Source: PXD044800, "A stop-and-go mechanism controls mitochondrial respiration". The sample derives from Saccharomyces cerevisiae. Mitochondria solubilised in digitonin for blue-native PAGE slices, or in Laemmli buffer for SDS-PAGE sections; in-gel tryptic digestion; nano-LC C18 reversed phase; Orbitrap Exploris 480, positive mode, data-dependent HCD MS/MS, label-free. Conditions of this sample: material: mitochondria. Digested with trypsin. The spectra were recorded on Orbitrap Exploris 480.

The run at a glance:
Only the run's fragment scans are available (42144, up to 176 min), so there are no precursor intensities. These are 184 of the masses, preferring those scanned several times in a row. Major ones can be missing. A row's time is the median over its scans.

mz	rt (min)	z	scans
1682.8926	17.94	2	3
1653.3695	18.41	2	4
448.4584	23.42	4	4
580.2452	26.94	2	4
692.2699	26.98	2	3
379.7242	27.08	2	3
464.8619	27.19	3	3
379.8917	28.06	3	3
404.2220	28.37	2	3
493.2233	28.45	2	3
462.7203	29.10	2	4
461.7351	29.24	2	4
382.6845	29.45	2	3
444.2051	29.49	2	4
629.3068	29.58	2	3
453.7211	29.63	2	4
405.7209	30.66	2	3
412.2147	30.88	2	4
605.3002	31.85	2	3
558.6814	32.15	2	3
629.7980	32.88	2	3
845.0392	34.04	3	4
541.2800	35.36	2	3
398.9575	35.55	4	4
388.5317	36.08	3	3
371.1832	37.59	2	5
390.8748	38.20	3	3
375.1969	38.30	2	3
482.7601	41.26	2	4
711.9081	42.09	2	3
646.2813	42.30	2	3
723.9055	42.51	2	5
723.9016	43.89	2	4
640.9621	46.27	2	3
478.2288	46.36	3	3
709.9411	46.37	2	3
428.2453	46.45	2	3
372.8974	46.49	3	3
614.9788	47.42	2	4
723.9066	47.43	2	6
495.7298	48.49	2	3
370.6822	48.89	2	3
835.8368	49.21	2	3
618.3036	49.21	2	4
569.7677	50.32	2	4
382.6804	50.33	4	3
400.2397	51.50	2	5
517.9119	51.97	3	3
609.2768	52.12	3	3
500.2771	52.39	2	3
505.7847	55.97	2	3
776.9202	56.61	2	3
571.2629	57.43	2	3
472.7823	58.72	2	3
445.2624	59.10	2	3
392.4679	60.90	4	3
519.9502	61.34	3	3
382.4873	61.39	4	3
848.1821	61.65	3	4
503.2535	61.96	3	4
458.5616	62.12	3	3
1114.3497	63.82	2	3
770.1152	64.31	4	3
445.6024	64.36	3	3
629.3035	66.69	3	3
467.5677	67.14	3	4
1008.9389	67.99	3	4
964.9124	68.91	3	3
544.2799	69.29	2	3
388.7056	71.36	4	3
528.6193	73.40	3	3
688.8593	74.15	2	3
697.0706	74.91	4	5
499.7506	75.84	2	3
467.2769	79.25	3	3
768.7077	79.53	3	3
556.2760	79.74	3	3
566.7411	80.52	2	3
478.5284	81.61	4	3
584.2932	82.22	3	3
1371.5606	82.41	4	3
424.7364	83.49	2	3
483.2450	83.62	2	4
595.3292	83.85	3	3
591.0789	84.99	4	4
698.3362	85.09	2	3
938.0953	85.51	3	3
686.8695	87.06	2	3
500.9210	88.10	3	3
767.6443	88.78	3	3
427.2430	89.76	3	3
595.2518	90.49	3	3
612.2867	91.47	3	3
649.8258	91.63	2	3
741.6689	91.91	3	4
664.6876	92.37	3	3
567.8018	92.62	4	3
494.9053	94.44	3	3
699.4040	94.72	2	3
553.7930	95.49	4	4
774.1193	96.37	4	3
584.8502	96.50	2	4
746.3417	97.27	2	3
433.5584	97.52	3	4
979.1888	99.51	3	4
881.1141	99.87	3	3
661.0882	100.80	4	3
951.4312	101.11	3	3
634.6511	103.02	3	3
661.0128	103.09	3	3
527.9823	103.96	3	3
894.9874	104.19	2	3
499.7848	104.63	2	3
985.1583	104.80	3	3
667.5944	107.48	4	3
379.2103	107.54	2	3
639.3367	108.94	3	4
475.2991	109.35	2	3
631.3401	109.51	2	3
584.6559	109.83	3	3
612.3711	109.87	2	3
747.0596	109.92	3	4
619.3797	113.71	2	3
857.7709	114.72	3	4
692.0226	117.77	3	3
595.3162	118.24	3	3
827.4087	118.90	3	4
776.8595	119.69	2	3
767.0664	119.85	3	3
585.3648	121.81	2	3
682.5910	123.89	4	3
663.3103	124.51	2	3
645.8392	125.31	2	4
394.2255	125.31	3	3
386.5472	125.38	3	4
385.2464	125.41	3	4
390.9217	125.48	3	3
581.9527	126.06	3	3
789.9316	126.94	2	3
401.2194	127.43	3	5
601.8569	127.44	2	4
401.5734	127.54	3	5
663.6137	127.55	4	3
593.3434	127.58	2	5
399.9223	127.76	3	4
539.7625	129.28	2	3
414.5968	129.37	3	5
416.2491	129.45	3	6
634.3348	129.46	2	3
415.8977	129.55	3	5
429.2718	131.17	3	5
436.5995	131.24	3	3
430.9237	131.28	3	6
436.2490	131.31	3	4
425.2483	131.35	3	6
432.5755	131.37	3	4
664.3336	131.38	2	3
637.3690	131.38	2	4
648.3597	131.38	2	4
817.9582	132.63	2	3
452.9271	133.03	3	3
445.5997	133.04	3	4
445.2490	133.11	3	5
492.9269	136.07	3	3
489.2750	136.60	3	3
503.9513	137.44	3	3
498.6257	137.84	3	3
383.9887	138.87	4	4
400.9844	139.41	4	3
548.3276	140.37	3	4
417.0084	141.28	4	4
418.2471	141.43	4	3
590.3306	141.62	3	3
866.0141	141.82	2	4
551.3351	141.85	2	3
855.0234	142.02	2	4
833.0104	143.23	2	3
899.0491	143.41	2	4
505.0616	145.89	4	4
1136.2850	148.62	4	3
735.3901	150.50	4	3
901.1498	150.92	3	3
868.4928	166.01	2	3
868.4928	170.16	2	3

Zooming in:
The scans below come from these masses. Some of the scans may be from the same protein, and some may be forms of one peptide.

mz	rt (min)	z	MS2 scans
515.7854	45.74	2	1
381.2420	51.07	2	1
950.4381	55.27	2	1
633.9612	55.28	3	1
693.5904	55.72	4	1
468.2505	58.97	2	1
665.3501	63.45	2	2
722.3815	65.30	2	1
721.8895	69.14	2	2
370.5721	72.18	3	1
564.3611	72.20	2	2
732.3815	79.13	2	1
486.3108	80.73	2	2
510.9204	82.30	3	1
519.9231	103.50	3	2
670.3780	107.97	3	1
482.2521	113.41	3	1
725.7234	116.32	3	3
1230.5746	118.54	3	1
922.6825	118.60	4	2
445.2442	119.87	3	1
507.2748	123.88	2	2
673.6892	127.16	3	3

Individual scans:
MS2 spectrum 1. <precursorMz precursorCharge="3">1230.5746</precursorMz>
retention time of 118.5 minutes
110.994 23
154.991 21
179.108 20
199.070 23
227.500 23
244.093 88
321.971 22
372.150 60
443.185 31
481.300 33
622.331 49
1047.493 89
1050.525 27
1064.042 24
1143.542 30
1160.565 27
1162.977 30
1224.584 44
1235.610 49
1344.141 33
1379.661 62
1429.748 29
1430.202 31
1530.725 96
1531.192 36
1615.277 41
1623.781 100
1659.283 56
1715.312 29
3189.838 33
Peptide: DQQAGESN[+0.9840]TATDTGVIHKSDEETLIYFDNVYAR selected as M+1
Certainty: probable, 85%
Source protein: Mitochondrial escape protein 2 (YME2, P32843)
Peak labels: 244.093 is b(2); 372.150 is b(3); 443.185 is b(4); 622.331 is y(5); 1047.493 is y(8); 1050.525 is y(17)²⁺; 1143.542 is y(9)-NH3; 1160.565 is y(9); 1235.610 is y(21)²⁺; 1530.725 is y(27)²⁺; 1623.781 is y(29)²⁺; 1659.283 is y(30)²⁺

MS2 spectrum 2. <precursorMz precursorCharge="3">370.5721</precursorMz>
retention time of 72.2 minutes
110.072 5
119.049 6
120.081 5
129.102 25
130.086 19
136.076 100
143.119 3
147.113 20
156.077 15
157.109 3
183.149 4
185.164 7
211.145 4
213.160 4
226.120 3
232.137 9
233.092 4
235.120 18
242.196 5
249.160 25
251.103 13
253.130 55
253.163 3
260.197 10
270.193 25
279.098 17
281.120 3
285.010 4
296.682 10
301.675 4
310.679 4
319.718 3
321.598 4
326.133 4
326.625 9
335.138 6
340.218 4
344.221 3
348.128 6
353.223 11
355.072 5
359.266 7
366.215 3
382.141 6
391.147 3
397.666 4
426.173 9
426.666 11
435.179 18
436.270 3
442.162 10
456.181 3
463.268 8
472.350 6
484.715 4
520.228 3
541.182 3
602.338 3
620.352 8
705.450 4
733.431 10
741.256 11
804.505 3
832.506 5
Peptide: RLPS[-18.0106]TTIVIK
Certainty: uncertain, 40%
Other candidates: RLPST[-18.0106]TIVIK, outside chance, 25%; RLPSTT[-18.0106]IVIK, outside chance, 25%
Source protein: Mitochondrial escape protein 2 (YME2, P32843)
Peak labels for the leading candidate: 129.102 is y(1)-H2O; 130.086 is y(1)-NH3; 147.113 is y(1); 242.196 is a(2); 253.163 is b(2)-NH3; 260.197 is y(2); 270.193 is b(2); 310.679 is b(6)-H2O²⁺; 359.266 is y(3); 436.270 is b(4); 472.350 is y(4); 620.352 is b(6)-H2O; 733.431 is b(7)-H2O; 832.506 is b(8)-H2O

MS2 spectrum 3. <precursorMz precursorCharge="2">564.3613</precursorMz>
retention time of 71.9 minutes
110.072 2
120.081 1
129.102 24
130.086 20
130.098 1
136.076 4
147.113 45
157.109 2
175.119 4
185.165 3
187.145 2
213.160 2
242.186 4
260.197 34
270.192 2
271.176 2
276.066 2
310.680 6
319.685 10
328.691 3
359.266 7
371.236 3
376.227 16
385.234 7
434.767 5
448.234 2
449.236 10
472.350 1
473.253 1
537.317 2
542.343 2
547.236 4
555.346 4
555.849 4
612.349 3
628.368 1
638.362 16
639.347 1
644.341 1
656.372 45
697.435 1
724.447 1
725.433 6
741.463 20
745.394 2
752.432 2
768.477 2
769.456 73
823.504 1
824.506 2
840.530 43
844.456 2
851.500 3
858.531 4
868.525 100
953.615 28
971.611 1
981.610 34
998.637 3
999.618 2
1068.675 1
Peptide: RLPSTTIVIK
Certainty: secure, 99%
Source protein: Mitochondrial escape protein 2 (YME2, P32843)
Peak labels: 129.102 is y(1)-H2O; 130.086 is y(1)-NH3; 147.113 is y(1); 185.165 is int(IV-CO); 213.160 is int(IV); 242.186 is y(2)-H2O; 260.197 is y(2); 270.192 is b(2); 319.685 is b(6)-H2O²⁺; 328.691 is b(6)²⁺; 359.266 is y(3); 376.227 is b(7)-H2O²⁺; 385.234 is b(7)²⁺; 434.767 is b(8)²⁺; 472.350 is y(4); 537.317 is b(5)-H2O; 555.849 is precursor-NH3²⁺; 638.362 is b(6)-H2O; 639.347 is b(6)-NH3; 656.372 is b(6); 741.463 is a(7); 752.432 is b(7)-NH3; 769.456 is b(7); 840.530 is a(8); 851.500 is b(8)-NH3; 858.531 is y(8); 868.525 is b(8); 953.615 is a(9); 971.611 is y(9); 981.610 is b(9)

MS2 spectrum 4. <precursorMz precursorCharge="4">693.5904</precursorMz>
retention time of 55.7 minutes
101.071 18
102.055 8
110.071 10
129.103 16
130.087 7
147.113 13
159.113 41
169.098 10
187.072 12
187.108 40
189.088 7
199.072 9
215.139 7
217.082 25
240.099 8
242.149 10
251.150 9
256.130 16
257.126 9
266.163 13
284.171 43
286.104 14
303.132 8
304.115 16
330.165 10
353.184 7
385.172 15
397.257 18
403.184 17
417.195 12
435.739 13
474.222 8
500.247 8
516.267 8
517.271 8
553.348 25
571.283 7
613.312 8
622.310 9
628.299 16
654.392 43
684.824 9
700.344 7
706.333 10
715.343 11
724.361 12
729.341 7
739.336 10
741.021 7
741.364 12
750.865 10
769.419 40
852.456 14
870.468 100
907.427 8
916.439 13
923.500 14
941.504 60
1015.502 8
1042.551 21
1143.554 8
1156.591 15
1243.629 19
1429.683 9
Peptide: VSSEIQQKDQQAGESNTATDTGVIHK
Certainty: secure, 99%
Source protein: Mitochondrial escape protein 2 (YME2, P32843)
Peak labels: 101.071 is Imm-Q; 102.055 is Imm-E; 110.071 is Imm-H; 129.103 is y(1)-H2O; 130.087 is y(1)-NH3; 147.113 is y(1); 159.113 is a(2); 169.098 is b(2)-H2O; 187.072 is int(GE); 187.108 is b(2); 189.088 is int(SE-CO); 199.072 is int(SE-H2O); 217.082 is int(SE); 242.149 is int(IQ); 251.150 is int(IH); 256.130 is b(3)-H2O; 257.126 is int(QQ); 266.163 is y(2)-H2O; 284.171 is y(2); 286.104 is int(SSE-H2O); 303.132 is int(SNT); 304.115 is int(SSE); 330.165 is int(SEI); 385.172 is b(4)-H2O; 397.257 is y(3); 403.184 is b(4); 417.195 is int(SSEI); 435.739 is y(8)²⁺; 500.247 is int(QQKD); 516.267 is b(5); 553.348 is y(5); 613.312 is y(12)-H2O²⁺; 622.310 is y(12)²⁺; 654.392 is y(6); 700.344 is b(13)²⁺; 706.333 is y(14)-H2O²⁺; 715.343 is y(14)²⁺; 750.865 is y(15)²⁺; 769.419 is y(7); 852.456 is y(8)-H2O; 870.468 is y(8); 907.427 is b(17)-NH3²⁺; 923.500 is y(9)-H2O; 941.504 is y(9); 1015.502 is b(9); 1042.551 is y(10); 1143.554 is b(10); 1156.591 is y(11); 1243.629 is y(12); 1429.683 is y(14)

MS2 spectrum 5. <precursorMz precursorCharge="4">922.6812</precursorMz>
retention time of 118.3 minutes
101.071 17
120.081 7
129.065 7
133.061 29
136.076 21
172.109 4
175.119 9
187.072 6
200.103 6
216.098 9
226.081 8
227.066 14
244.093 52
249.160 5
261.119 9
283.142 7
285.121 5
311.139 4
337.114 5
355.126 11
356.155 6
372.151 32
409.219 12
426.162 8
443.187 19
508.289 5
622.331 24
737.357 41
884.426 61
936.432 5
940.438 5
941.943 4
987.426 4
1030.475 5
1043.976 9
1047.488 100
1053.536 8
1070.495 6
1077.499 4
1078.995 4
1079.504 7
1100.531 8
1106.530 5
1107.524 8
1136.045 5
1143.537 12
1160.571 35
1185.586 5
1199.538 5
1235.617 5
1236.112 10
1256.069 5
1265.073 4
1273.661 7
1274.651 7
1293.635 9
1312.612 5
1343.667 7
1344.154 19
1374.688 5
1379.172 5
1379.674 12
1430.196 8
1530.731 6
Peptide: DQQAGESNTATDTGVIHKSDEETLIYFDNVYAR
Certainty: secure, 99%
Source protein: Mitochondrial escape protein 2 (YME2, P32843)
Peak labels: 101.071 is Imm-Q; 120.081 is Imm-F; 129.065 is int(AG); 136.076 is Imm-Y; 172.109 is int(QA-CO); 175.119 is y(1); 187.072 is int(GE); 200.103 is int(QA); 216.098 is a(2); 226.081 is b(2)-H2O; 227.066 is b(2)-NH3; 244.093 is b(2); 283.142 is int(YF-CO); 311.139 is int(YF); 355.126 is b(3)-NH3; 372.151 is b(3); 409.219 is y(3); 426.162 is b(4)-NH3; 443.187 is b(4); 508.289 is y(4); 622.331 is y(5); 737.357 is y(6); 884.426 is y(7); 1047.488 is y(8); 1143.537 is y(9)-NH3; 1160.571 is y(9); 1235.617 is y(21)²⁺; 1236.112 is y(21)²⁺ isotope; 1256.069 is b(24)-NH3²⁺; 1273.661 is y(10); 1312.612 is b(25)-NH3²⁺; 1379.172 is y(24)²⁺; 1379.674 is y(24)²⁺ isotope

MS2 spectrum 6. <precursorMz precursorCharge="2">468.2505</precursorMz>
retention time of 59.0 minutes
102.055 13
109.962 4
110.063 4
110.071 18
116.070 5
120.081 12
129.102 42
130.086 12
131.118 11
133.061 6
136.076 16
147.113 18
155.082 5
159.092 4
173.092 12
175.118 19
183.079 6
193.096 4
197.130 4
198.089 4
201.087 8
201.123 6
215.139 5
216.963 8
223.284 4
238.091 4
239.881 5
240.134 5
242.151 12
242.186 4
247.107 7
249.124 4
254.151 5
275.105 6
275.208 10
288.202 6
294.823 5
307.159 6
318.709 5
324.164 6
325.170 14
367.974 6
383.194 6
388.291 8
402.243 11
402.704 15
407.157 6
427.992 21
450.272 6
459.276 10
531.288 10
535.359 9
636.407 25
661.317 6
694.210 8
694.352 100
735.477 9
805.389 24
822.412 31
Peptide: IQYENIR
Certainty: secure, 99%
Source protein: Mitochondrial escape protein 2 (YME2, P32843)
Peak labels: 102.055 is Imm-E; 136.076 is Imm-Y; 175.118 is y(1); 242.151 is b(2); 288.202 is y(2); 402.243 is y(3); 402.704 is y(6)-H2O²⁺; 407.157 is int(YEN); 531.288 is y(4); 694.352 is y(5); 805.389 is y(6)-NH3; 822.412 is y(6)

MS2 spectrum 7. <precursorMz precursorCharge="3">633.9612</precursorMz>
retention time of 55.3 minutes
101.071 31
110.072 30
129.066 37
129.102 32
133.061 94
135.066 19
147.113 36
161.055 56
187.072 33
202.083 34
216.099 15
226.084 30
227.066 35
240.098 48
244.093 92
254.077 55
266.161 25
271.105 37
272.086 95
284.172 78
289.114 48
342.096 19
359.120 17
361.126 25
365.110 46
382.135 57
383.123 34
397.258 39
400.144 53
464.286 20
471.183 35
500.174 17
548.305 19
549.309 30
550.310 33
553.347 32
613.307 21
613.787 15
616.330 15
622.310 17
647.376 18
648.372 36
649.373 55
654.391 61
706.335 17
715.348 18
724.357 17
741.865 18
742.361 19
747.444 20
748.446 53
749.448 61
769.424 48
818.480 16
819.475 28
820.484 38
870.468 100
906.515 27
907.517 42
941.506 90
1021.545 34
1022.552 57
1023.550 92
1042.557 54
Against scan 4, the neutral mass is about 871.47 Da lighter. The peaks in common include scan 4's y(5), y(6), y(7), y(8), y(9), y(10), y(12)²⁺ and y(14)²⁺. Shifted by that mass: that scan's b(10) to 272.086 (b(2) here).
Peptide: [+27.9949]-DQQAGESNTATDTGVIHK
Certainty: favoured, 75%
Source protein: Mitochondrial escape protein 2 (YME2, P32843), if the peptide is right
Peak labels: 101.071 is Imm-Q; 110.072 is Imm-H; 129.066 is int(AG); 129.102 is y(1)-H2O; 147.113 is y(1); 187.072 is int(GE); 202.083 is int(SN); 216.099 is int(NT); 244.093 is a(2); 254.077 is b(2)-H2O; 266.161 is y(2)-H2O; 272.086 is b(2); 284.172 is y(2); 382.135 is b(3)-H2O; 383.123 is b(3)-NH3; 397.258 is y(3); 400.144 is b(3); 471.183 is b(4); 553.347 is y(5); 613.307 is y(12)-H2O²⁺; 622.310 is y(12)²⁺; 654.391 is y(6); 706.335 is y(14)-H2O²⁺; 715.348 is y(14)²⁺; 741.865 is y(15)-H2O²⁺; 742.361 is y(15)-NH3²⁺; 769.424 is y(7); 870.468 is y(8); 941.506 is y(9); 1042.557 is y(10)

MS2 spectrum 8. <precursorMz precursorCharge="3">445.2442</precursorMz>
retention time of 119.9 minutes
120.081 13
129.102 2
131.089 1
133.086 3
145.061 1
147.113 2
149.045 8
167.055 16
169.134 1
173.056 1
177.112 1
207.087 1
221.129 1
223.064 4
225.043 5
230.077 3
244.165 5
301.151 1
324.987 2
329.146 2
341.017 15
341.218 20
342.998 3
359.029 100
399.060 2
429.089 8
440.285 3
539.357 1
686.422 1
Peptide: DGGVFATFVVPPK
Certainty: secure, 99%
Source protein: Mitochondrial escape protein 2 (YME2, P32843)
Peak labels: 120.081 is Imm-F; 129.102 is y(1)-H2O; 145.061 is a(2); 147.113 is y(1); 173.056 is b(2); 230.077 is b(3); 244.165 is y(2); 301.151 is a(4); 329.146 is b(4); 341.218 is y(3); 440.285 is y(4); 539.357 is y(5); 686.422 is y(6)

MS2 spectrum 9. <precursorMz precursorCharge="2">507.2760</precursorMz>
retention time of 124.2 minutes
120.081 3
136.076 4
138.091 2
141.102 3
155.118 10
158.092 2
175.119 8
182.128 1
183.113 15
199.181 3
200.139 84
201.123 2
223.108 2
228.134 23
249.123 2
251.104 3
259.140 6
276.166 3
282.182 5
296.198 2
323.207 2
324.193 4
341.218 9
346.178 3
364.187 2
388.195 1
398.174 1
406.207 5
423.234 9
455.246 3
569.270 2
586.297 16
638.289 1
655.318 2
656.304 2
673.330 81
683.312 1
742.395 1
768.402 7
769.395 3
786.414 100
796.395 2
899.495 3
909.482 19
Peptide: NLLSYFTR
Certainty: secure, 99%
Source protein: Mitochondrial escape protein 2 (YME2, P32843)
Peak labels: 120.081 is Imm-F; 136.076 is Imm-Y; 158.092 is y(1)-NH3; 175.119 is y(1); 183.113 is int(LS-H2O); 200.139 is a(2); 201.123 is int(LS); 223.108 is int(SY-CO); 228.134 is b(2); 249.123 is int(FT); 251.104 is int(SY); 259.140 is y(2)-NH3; 276.166 is y(2); 323.207 is b(3)-H2O; 324.193 is b(3)-NH3; 341.218 is b(3); 346.178 is int(LSY-H2O); 364.187 is int(LSY); 398.174 is int(SYF); 406.207 is y(3)-NH3; 423.234 is y(3); 569.270 is y(4)-NH3; 586.297 is y(4); 655.318 is y(5)-H2O; 656.304 is y(5)-NH3; 673.330 is y(5); 768.402 is y(6)-H2O; 786.414 is y(6); 899.495 is y(7)

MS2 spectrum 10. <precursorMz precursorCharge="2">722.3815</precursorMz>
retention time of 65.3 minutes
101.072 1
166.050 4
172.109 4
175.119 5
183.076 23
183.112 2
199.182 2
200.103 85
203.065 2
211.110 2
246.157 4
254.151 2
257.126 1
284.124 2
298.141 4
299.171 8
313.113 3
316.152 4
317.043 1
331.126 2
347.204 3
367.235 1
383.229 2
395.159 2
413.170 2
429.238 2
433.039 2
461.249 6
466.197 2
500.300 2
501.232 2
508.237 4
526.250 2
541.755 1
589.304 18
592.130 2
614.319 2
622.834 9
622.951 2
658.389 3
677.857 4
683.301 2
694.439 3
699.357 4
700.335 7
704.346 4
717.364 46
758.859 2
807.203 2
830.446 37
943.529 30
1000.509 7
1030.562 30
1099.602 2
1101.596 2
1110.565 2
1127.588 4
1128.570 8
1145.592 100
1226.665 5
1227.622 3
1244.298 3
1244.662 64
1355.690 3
Peptide: AQVN[+0.9840]SLIQQNTAR
Certainty: secure, 99%
Source protein: Mitochondrial escape protein 2 (YME2, P32843)
Peak labels: 101.072 is Imm-Q; 172.109 is a(2); 175.119 is y(1); 183.076 is b(2)-NH3; 200.103 is b(2); 203.065 is int(N[+0.9840]S); 246.157 is y(2); 257.126 is int(QQ); 298.141 is int(N[+0.9840]SL-H2O); 299.171 is b(3); 316.152 is int(N[+0.9840]SL); 347.204 is y(3); 429.238 is int(N[+0.9840]SLI); 461.249 is y(4); 501.232 is b(5); 589.304 is y(5); 614.319 is b(6); 622.834 is y(11)²⁺; 677.857 is y(12)-H2O²⁺; 699.357 is y(6)-H2O; 700.335 is y(6)-NH3; 717.364 is y(6); 830.446 is y(7); 943.529 is y(8); 1030.562 is y(9); 1127.588 is y(10)-H2O; 1128.570 is y(10)-NH3; 1145.592 is y(10); 1226.665 is y(11)-H2O; 1227.622 is y(11)-NH3; 1244.662 is y(11); 1355.690 is y(12)-NH3

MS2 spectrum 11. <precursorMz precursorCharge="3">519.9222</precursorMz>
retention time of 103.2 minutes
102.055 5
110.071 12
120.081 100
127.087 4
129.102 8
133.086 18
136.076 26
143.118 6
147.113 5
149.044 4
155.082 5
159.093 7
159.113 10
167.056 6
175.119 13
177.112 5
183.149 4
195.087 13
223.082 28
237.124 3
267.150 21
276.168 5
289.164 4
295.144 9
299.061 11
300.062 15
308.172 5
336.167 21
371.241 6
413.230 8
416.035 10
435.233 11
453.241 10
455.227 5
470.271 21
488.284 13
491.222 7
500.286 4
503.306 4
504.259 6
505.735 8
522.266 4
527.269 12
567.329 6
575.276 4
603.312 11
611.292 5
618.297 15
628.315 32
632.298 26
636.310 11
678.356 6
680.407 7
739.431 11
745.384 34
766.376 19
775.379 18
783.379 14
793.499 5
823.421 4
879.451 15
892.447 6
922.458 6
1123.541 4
Peptide: [+27.9949]-GHLVSNFFTNHTR
Certainty: probable, 90%
Source protein: Mitochondrial escape protein 2 (YME2, P32843)
Peak labels: 110.071 is Imm-H; 120.081 is Imm-F; 175.119 is y(1); 195.087 is a(2); 223.082 is b(2); 267.150 is int(FF-CO); 276.168 is y(2); 295.144 is int(FF); 308.172 is a(3); 336.167 is b(3); 413.230 is y(3); 435.233 is b(4); 504.259 is b(5)-H2O; 522.266 is b(5); 527.269 is y(4); 611.292 is y(5)-NH3; 618.297 is b(6)-H2O; 628.315 is y(5); 636.310 is b(6); 775.379 is y(6); 783.379 is b(7); 922.458 is y(7); 1123.541 is y(9)

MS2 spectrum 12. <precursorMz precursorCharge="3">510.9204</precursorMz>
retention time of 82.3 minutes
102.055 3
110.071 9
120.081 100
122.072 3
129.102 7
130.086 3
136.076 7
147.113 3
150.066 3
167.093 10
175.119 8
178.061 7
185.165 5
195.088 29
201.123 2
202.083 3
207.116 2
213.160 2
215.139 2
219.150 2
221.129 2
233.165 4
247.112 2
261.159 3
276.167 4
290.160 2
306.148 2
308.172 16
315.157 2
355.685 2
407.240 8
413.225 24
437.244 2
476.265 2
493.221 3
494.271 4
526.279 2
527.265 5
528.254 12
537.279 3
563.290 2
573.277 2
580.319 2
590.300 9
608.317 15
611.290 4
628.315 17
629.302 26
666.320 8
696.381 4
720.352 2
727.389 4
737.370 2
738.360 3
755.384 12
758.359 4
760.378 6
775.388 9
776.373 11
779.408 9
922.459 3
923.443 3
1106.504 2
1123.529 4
Relative to scan 11, this peptide measures about 27.01 Da lighter. Shared peaks include that scan's y(1), y(2) and y(3).
Peptide: GHLVSNFFTN[+0.9840]HTR
Certainty: probable, 95%
Source protein: Mitochondrial escape protein 2 (YME2, P32843)
Peak labels: 110.071 is Imm-H; 120.081 is Imm-F; 167.093 is a(2); 175.119 is y(1); 185.165 is int(LV-CO); 195.088 is b(2); 202.083 is int(SN); 207.116 is y(3)²⁺; 213.160 is int(LV); 276.167 is y(2); 290.160 is b(3)-H2O; 306.148 is y(5)-H2O²⁺; 308.172 is b(3); 315.157 is y(5)²⁺; 407.240 is b(4); 413.225 is y(3); 476.265 is b(5)-H2O; 494.271 is b(5); 528.254 is y(4); 580.319 is a(6); 590.300 is b(6)-H2O; 608.317 is b(6); 611.290 is y(5)-H2O; 629.302 is y(5); 727.389 is a(7); 737.370 is y(12)²⁺; 738.360 is b(7)-NH3; 755.384 is b(7); 758.359 is y(6)-H2O; 776.373 is y(6); 923.443 is y(7); 1106.504 is y(9)-H2O

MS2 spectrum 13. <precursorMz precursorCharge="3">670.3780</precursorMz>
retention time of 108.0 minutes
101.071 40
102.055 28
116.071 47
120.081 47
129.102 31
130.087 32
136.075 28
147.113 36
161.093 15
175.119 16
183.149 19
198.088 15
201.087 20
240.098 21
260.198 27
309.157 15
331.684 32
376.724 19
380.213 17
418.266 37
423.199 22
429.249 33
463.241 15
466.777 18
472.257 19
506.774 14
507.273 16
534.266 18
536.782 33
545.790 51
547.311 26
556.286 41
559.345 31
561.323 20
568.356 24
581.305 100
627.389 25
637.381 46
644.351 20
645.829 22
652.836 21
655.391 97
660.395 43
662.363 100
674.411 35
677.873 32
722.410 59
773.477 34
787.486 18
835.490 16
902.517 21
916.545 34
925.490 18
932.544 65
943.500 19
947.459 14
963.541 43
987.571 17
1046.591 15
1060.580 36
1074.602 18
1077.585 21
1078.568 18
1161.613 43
Peptide: IRNLASPPNNPIYGLELK
Certainty: secure, 99%
Source protein: Mitochondrial escape protein 2 (YME2, P32843)
Peak labels: 102.055 is Imm-E; 129.102 is y(1)-H2O; 130.087 is y(1)-NH3; 136.075 is Imm-Y; 147.113 is y(1); 260.198 is y(2); 309.157 is int(PPN); 376.724 is b(7)²⁺; 423.199 is int(PPNN); 466.777 is y(8)²⁺; 559.345 is y(5); 568.356 is b(5); 637.381 is b(6)-H2O; 655.391 is b(6); 677.873 is y(12)²⁺; 722.410 is y(6); 835.490 is y(7); 932.544 is y(8); 963.541 is b(9); 1046.591 is y(9); 1077.585 is b(10)

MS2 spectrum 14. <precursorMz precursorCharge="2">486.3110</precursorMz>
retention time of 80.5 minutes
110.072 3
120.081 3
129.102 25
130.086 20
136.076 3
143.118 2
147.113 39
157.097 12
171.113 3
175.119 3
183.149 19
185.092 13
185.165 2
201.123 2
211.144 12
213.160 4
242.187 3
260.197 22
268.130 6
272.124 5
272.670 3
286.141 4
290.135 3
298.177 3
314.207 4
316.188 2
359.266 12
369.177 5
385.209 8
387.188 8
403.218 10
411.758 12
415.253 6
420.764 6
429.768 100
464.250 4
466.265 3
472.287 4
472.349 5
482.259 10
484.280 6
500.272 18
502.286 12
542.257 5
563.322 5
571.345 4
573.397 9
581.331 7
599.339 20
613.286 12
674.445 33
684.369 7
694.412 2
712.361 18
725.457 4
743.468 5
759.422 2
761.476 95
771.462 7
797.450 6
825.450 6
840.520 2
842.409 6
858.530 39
Compared with scan 3, the neutral mass is about 156.10 Da lighter. Shared peaks include scan 3's y(1), y(2), y(3), y(4) and y(8). Moved by the same mass: that scan's b(6) to 500.272 (b(5) here).
Peptide: LPSTTIVIK
Certainty: secure, 99%
Source protein: Mitochondrial escape protein 2 (YME2, P32843)
Peak labels: 129.102 is y(1)-H2O; 130.086 is y(1)-NH3; 147.113 is y(1); 157.097 is int(PS-CO); 183.149 is a(2); 185.092 is int(PS); 185.165 is int(IV-CO); 211.144 is b(2); 213.160 is int(IV); 242.187 is y(2)-H2O; 260.197 is y(2); 268.130 is int(PST-H2O); 272.124 is int(STT-H2O); 286.141 is int(PST); 290.135 is int(STT); 298.177 is b(3); 314.207 is int(TIV); 316.188 is int(TTI); 359.266 is y(3); 387.188 is int(PSTT); 403.218 is int(STTI); 415.253 is int(TTIV); 420.764 is y(8)-H2O²⁺; 429.768 is y(8)²⁺; 472.349 is y(4); 482.259 is b(5)-H2O; 500.272 is b(5); 573.397 is y(5); 599.339 is int(PSTTIV); 674.445 is y(6); 694.412 is b(7)-H2O; 743.468 is y(7)-H2O; 761.476 is y(7); 840.520 is y(8)-H2O; 858.530 is y(8)

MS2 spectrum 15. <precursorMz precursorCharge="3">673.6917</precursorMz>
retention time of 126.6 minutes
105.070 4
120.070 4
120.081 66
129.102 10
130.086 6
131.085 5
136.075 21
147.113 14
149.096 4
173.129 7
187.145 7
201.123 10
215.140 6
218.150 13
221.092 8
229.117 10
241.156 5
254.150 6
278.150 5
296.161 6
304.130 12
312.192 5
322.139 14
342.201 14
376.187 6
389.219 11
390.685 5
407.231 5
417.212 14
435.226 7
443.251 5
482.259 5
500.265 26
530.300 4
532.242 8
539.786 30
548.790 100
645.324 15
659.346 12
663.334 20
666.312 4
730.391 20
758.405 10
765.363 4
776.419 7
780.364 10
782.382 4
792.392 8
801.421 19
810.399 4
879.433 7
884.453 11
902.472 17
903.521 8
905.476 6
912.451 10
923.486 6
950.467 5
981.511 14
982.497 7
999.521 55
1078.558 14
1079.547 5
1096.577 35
Peptide: YGTIIDIFPPTAANNNVAK
Certainty: secure, 99%
Source protein: Mitochondrial escape protein 2 (YME2, P32843)
Peak labels: 120.081 is Imm-F; 129.102 is y(1)-H2O; 130.086 is y(1)-NH3; 136.075 is Imm-Y; 147.113 is y(1); 187.145 is int(TI-CO); 201.123 is y(2)-NH3; 215.140 is int(TI); 218.150 is y(2); 221.092 is b(2); 229.117 is int(ID); 278.150 is int(PPT-H2O); 296.161 is int(PPT); 304.130 is b(3)-H2O; 322.139 is b(3); 342.201 is int(IID); 376.187 is int(DIF); 407.231 is a(4); 417.212 is b(4)-H2O; 435.226 is b(4); 443.251 is int(TIID); 500.265 is y(10)²⁺; 530.300 is b(5)-H2O; 539.786 is y(11)-H2O²⁺; 548.790 is y(11)²⁺; 645.324 is b(6)-H2O; 659.346 is y(6); 663.334 is b(6); 730.391 is y(7); 758.405 is b(7)-H2O; 776.419 is b(7); 801.421 is y(8); 884.453 is y(9)-H2O; 902.472 is y(9); 905.476 is b(8)-H2O; 923.486 is b(8); 981.511 is y(10)-H2O; 982.497 is y(10)-NH3; 999.521 is y(10); 1078.558 is y(11)-H2O; 1079.547 is y(11)-NH3; 1096.577 is y(11)

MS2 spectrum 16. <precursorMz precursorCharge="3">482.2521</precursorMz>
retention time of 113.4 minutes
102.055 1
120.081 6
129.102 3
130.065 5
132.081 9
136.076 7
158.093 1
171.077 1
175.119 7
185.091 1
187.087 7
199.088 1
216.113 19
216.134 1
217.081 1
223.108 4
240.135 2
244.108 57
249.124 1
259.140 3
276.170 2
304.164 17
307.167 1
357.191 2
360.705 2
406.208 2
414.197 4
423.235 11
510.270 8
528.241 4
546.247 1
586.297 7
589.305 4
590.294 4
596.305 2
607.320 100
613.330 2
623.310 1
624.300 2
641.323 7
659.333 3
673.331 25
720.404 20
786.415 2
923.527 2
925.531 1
Compared with scan 9, the neutral mass is about 431.20 Da heavier. The peaks in common include that scan's y(1), y(2), y(3), y(4), y(5) and y(6). Shifted by that mass: scan 9's b(2) to 659.333 (b(6) here).
Peptide: ESSKNLLSYFTR
Certainty: secure, 99%
Source protein: Mitochondrial escape protein 2 (YME2, P32843)
Peak labels: 102.055 is a(1); 120.081 is Imm-F; 136.076 is Imm-Y; 158.093 is y(1)-NH3; 175.119 is y(1); 217.081 is b(2); 259.140 is y(2)-NH3; 276.170 is y(2); 406.208 is y(3)-NH3; 414.197 is b(4)-H2O; 423.235 is y(3); 528.241 is b(5)-H2O; 546.247 is b(5); 586.297 is y(4); 641.323 is b(6)-H2O; 659.333 is b(6); 673.331 is y(5); 786.415 is y(6)

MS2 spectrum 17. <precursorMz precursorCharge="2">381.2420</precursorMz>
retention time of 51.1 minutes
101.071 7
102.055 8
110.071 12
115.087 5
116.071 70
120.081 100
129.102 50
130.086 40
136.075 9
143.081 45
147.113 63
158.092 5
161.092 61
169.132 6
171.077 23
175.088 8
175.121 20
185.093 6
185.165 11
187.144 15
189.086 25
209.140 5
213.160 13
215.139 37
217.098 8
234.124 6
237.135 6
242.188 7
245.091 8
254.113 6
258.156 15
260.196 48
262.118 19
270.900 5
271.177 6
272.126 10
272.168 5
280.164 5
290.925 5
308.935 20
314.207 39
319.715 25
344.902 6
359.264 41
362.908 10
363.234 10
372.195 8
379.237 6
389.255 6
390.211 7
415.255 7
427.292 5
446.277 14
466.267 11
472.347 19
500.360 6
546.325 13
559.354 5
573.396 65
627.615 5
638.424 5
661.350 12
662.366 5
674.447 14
Against scan 14, this peptide measures about 210.14 Da lighter. The peaks in common include that scan's y(1), y(2), y(3), y(4), y(5) and y(6).
Peptide: STTIVIK
Certainty: secure, 99%
Source protein: Mitochondrial escape protein 2 (YME2, P32843)
Peak labels: 129.102 is y(1)-H2O; 130.086 is y(1)-NH3; 147.113 is y(1); 161.092 is a(2); 171.077 is b(2)-H2O; 189.086 is b(2); 242.188 is y(2)-H2O; 260.196 is y(2); 272.126 is b(3)-H2O; 314.207 is int(TIV); 359.264 is y(3); 415.255 is int(TTIV); 427.292 is int(TIVI); 472.347 is y(4); 573.396 is y(5); 674.447 is y(6)

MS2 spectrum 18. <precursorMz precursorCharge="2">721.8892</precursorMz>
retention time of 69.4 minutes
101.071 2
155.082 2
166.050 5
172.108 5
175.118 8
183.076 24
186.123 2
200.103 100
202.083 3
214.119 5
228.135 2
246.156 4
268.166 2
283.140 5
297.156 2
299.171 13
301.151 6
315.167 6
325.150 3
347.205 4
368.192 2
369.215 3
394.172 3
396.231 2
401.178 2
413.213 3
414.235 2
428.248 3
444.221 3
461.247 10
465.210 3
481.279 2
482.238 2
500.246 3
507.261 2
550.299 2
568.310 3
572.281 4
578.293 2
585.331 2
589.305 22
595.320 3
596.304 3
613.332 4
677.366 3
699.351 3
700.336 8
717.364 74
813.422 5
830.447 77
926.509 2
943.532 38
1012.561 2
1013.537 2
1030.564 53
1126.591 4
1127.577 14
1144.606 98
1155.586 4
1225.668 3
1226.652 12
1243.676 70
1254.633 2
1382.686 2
Against scan 10, the neutral mass is about 0.98 Da lighter. The peaks in common include that scan's y(2), y(3), y(4), y(5), y(6), y(7), y(8) and y(9). Moved by the same mass: scan 10's b(5) to 500.246, b(6) to 613.332, y(10) to 1144.606, y(11) to 1243.676.
Peptide: AQVNSLIQQNTAR
Certainty: secure, 99%
Source protein: Mitochondrial escape protein 2 (YME2, P32843)
Peak labels: 101.071 is Imm-Q; 172.108 is a(2); 175.118 is y(1); 183.076 is b(2)-NH3; 186.123 is int(VN-CO); 200.103 is b(2); 202.083 is int(NS); 214.119 is int(VN); 228.135 is int(QV); 246.156 is y(2); 283.140 is int(VNS-H2O); 297.156 is int(NSL-H2O); 299.171 is b(3); 301.151 is int(VNS); 315.167 is int(NSL); 347.205 is y(3); 413.213 is b(4); 414.235 is int(VNSL); 428.248 is int(NSLI); 444.221 is y(4)-NH3; 461.247 is y(4); 482.238 is b(5)-H2O; 500.246 is b(5); 572.281 is y(5)-NH3; 589.305 is y(5); 595.320 is b(6)-H2O; 596.304 is b(6)-NH3; 613.332 is b(6); 677.366 is y(12)-H2O²⁺; 699.351 is y(6)-H2O; 700.336 is y(6)-NH3; 717.364 is y(6); 813.422 is y(7)-NH3; 830.447 is y(7); 926.509 is y(8)-NH3; 943.532 is y(8); 1012.561 is y(9)-H2O; 1013.537 is y(9)-NH3; 1030.564 is y(9); 1126.591 is y(10)-H2O; 1127.577 is y(10)-NH3; 1144.606 is y(10); 1225.668 is y(11)-H2O; 1226.652 is y(11)-NH3; 1243.676 is y(11)

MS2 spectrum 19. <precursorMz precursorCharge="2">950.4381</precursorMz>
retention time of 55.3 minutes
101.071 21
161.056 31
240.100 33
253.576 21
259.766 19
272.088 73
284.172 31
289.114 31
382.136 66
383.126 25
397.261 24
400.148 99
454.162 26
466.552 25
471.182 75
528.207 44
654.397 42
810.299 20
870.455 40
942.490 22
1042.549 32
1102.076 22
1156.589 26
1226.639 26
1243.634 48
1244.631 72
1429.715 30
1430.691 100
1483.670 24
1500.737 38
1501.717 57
Compared with scan 4, the neutral mass is about 871.47 Da lighter. Shared peaks include scan 4's y(2), y(3), y(6), y(8), y(10), y(11) and y(12). Moved by the same mass: scan 4's b(10) to 272.088 (b(2) here).
Peptide: [+27.9949]-DQQAGESNTATDTGVIHK
Certainty: probable, 90%
Source protein: Mitochondrial escape protein 2 (YME2, P32843)
Peak labels: 101.071 is Imm-Q; 272.088 is b(2); 284.172 is y(2); 382.136 is b(3)-H2O; 383.126 is b(3)-NH3; 397.261 is y(3); 400.148 is b(3); 454.162 is b(4)-NH3; 471.182 is b(4); 528.207 is b(5); 654.397 is y(6); 870.455 is y(8); 1042.549 is y(10); 1156.589 is y(11); 1243.634 is y(12); 1244.631 is y(12) isotope; 1429.715 is y(14); 1500.737 is y(15)

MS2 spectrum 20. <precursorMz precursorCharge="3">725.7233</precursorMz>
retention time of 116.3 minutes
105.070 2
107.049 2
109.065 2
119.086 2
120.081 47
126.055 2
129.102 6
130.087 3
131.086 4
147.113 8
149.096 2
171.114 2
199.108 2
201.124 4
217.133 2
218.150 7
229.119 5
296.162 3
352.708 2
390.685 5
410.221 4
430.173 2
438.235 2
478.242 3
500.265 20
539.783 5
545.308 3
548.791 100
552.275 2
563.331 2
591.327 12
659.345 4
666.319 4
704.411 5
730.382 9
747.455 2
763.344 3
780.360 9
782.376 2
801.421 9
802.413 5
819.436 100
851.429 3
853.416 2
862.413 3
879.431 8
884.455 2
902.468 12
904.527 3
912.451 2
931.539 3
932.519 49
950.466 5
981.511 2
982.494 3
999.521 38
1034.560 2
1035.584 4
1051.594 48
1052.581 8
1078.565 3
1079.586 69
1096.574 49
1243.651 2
Compared with scan 15, this peptide measures about 156.09 Da heavier. Recurring here: scan 15's y(6), y(7), y(8), y(9), y(10), y(10)²⁺, y(11) and y(11)²⁺. Moved by the same mass: scan 15's b(3) to 478.242 (b(4) here), b(4) to 591.327 (b(5) here), b(6) to 819.436 (b(7) here), b(7) to 932.519 (b(8) here), b(8) to 1079.586 (b(9) here).
Peptide: RYGTIIDIFPPTAANNNVAK
Certainty: secure, 99%
Source protein: Mitochondrial escape protein 2 (YME2, P32843)
Peak labels: 120.081 is Imm-F; 129.102 is y(1)-H2O; 130.087 is y(1)-NH3; 147.113 is y(1); 171.114 is int(VA); 199.108 is int(PT); 201.124 is y(2)-NH3; 218.150 is y(2); 229.119 is int(ID); 296.162 is int(PPT); 352.708 is b(6)²⁺; 410.221 is b(7)²⁺; 438.235 is int(PPTAA); 478.242 is b(4); 500.265 is y(10)²⁺; 539.783 is y(11)-H2O²⁺; 545.308 is y(5); 548.791 is y(11)²⁺; 552.275 is int(PPTAAN); 563.331 is a(5); 591.327 is b(5); 659.345 is y(6); 704.411 is b(6); 730.382 is y(7); 801.421 is y(8); 802.413 is b(7)-NH3; 819.436 is b(7); 884.455 is y(9)-H2O; 902.468 is y(9); 904.527 is a(8); 932.519 is b(8); 981.511 is y(10)-H2O; 982.494 is y(10)-NH3; 999.521 is y(10); 1051.594 is a(9); 1078.565 is y(11)-H2O; 1079.586 is b(9); 1096.574 is y(11); 1243.651 is y(12)

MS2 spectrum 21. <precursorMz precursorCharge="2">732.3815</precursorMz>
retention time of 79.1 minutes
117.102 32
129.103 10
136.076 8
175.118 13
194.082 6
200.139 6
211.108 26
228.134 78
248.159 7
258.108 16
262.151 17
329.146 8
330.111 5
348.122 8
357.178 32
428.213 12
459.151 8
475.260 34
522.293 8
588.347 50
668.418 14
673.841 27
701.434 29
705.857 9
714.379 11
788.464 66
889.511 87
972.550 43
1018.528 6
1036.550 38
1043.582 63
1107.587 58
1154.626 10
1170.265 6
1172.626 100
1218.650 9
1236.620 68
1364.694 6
Peptide: VQEAM[+15.9949]TSILNVSR
Certainty: secure, 99%
Source protein: Cytochrome c oxidase assembly protein COX18, mitochondrial (COX18, P53239)
Peak labels: 175.118 is y(1); 200.139 is a(2); 211.108 is b(2)-NH3; 228.134 is b(2); 258.108 is int(QE); 262.151 is y(2); 329.146 is int(QEA); 330.111 is int(EAM[+15.9949]-H2O); 348.122 is int(EAM[+15.9949]); 357.178 is b(3); 428.213 is b(4); 475.260 is y(4); 588.347 is y(5); 673.841 is y(12)-H2O²⁺; 701.434 is y(6); 788.464 is y(7); 889.511 is y(8); 972.550 is y(9)-CH4SO; 1018.528 is y(9)-H2O; 1036.550 is y(9); 1043.582 is y(10)-CH4SO; 1107.587 is y(10); 1172.626 is y(11)-CH4SO; 1236.620 is y(11); 1364.694 is y(12)

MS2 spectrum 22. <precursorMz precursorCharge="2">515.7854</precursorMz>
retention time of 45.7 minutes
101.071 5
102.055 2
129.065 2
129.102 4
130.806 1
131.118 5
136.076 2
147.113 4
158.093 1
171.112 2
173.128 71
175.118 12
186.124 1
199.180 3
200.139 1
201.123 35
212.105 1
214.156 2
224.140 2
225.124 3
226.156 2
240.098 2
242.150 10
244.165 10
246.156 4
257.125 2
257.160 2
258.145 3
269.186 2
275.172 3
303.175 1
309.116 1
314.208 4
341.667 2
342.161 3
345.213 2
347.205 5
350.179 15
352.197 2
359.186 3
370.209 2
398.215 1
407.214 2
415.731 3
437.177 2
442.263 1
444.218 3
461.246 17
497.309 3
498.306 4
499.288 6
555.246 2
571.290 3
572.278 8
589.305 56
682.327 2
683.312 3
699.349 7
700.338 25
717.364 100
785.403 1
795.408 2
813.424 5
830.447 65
Against scan 18, this peptide measures about 412.21 Da lighter. Recurring here: that scan's y(1), y(2), y(3), y(4), y(5), y(6) and y(7). Moved by the same mass: scan 18's b(6) to 201.123 (b(2) here).
Peptide: SLIQQNTAR
Certainty: secure, 99%
Source protein: Mitochondrial escape protein 2 (YME2, P32843)
Peak labels: 101.071 is Imm-Q; 158.093 is y(1)-NH3; 173.128 is a(2); 175.118 is y(1); 201.123 is b(2); 214.156 is int(IQ-CO); 242.150 is int(IQ); 246.156 is y(2); 257.125 is int(QQ); 314.208 is b(3); 347.205 is y(3); 350.179 is y(6)-H2O²⁺; 359.186 is y(6)²⁺; 370.209 is int(IQQ); 407.214 is y(7)-NH3²⁺; 415.731 is y(7)²⁺; 442.263 is b(4); 444.218 is y(4)-NH3; 461.246 is y(4); 571.290 is y(5)-H2O; 572.278 is y(5)-NH3; 589.305 is y(5); 699.349 is y(6)-H2O; 700.338 is y(6)-NH3; 717.364 is y(6); 785.403 is b(7); 813.424 is y(7)-NH3; 830.447 is y(7)

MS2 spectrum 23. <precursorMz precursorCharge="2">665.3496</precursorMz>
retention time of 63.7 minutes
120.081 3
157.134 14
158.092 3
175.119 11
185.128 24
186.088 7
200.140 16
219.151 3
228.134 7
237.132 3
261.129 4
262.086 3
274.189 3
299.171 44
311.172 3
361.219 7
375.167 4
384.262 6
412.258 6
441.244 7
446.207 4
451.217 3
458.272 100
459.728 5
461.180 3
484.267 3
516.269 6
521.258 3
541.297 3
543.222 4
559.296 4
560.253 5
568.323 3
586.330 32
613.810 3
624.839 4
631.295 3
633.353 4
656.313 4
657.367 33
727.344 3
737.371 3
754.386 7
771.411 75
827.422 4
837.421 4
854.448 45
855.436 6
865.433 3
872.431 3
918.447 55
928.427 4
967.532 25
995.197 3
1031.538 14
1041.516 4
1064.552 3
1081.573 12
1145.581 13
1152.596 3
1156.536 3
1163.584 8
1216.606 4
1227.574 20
Peptide: LANLM[+15.9949]NAQPSVR
Certainty: secure, 99%
Source protein: Mitochondrial escape protein 2 (YME2, P32843)
Peak labels: 157.134 is a(2); 158.092 is y(1)-NH3; 175.119 is y(1); 185.128 is b(2); 186.088 is int(AN); 200.140 is int(NL-CO); 228.134 is int(NL); 261.129 is int(LM[+15.9949]); 262.086 is int(M[+15.9949]N); 274.189 is y(2); 299.171 is b(3); 361.219 is y(3); 375.167 is int(NLM[+15.9949]); 384.262 is a(4); 412.258 is b(4); 441.244 is y(4)-NH3; 446.207 is int(ANLM[+15.9949]); 451.217 is y(8)-NH3²⁺; 458.272 is y(4); 459.728 is y(8)²⁺; 461.180 is int(M[+15.9949]NAQ); 484.267 is y(9)-CH4SO²⁺; 516.269 is y(9)²⁺; 559.296 is b(5); 568.323 is y(5)-H2O; 586.330 is y(5); 633.353 is precursor-CH4SO²⁺; 656.313 is b(6)-NH3; 657.367 is y(6); 727.344 is b(7)-NH3; 754.386 is y(7)-NH3; 771.411 is y(7); 854.448 is y(8)-CH4SO; 872.431 is b(8); 918.447 is y(8); 967.532 is y(9)-CH4SO; 1031.538 is y(9); 1081.573 is y(10)-CH4SO; 1145.581 is y(10); 1216.606 is y(11)

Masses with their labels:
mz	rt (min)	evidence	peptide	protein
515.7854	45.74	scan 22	SLIQQNTAR	YME2
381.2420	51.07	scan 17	STTIVIK	YME2
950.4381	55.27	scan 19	[+27.9949]-DQQAGESNTATDTGVIHK	YME2
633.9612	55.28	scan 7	[+27.9949]-DQQAGESNTATDTGVIHK (uncertain)	YME2, if the peptide is right
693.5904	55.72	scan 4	VSSEIQQKDQQAGESNTATDTGVIHK	YME2
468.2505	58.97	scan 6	IQYENIR	YME2
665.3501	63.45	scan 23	LANLM[+15.9949]NAQPSVR	YME2
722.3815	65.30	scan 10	AQVN[+0.9840]SLIQQNTAR	YME2
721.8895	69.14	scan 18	AQVNSLIQQNTAR	YME2
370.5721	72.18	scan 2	RLPS[-18.0106]TTIVIK (site uncertain)	YME2
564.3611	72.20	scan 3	RLPSTTIVIK	YME2
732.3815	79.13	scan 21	VQEAM[+15.9949]TSILNVSR	COX18
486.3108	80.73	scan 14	LPSTTIVIK	YME2
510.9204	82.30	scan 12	GHLVSNFFTN[+0.9840]HTR	YME2
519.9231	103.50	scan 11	[+27.9949]-GHLVSNFFTNHTR	YME2
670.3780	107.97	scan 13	IRNLASPPNNPIYGLELK	YME2
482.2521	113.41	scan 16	ESSKNLLSYFTR	YME2
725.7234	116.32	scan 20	RYGTIIDIFPPTAANNNVAK	YME2
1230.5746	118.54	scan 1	DQQAGESN[+0.9840]TATDTGVIHKSDEETLIYFDNVYAR selected as M+1	YME2
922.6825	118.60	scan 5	DQQAGESNTATDTGVIHKSDEETLIYFDNVYAR	YME2
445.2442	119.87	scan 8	DGGVFATFVVPPK	YME2
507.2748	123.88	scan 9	NLLSYFTR	YME2
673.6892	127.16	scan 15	YGTIIDIFPPTAANNNVAK	YME2

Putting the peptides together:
- Scans 1, 2, 3, 4, 5, 6, 8, 9, 10, 11, 12, 13, 14, 15, 16, 17, 18, 19, 20, 22 and 23: 17 peptides of Mitochondrial escape protein 2 (YME2, P32843). These scans cover residues 32-43, 45-85, 112-129, 137-149, 153-177, 194-203, 220-239, 267-273 and 275-287 of its 850 residues. Scan 7 may belong here too.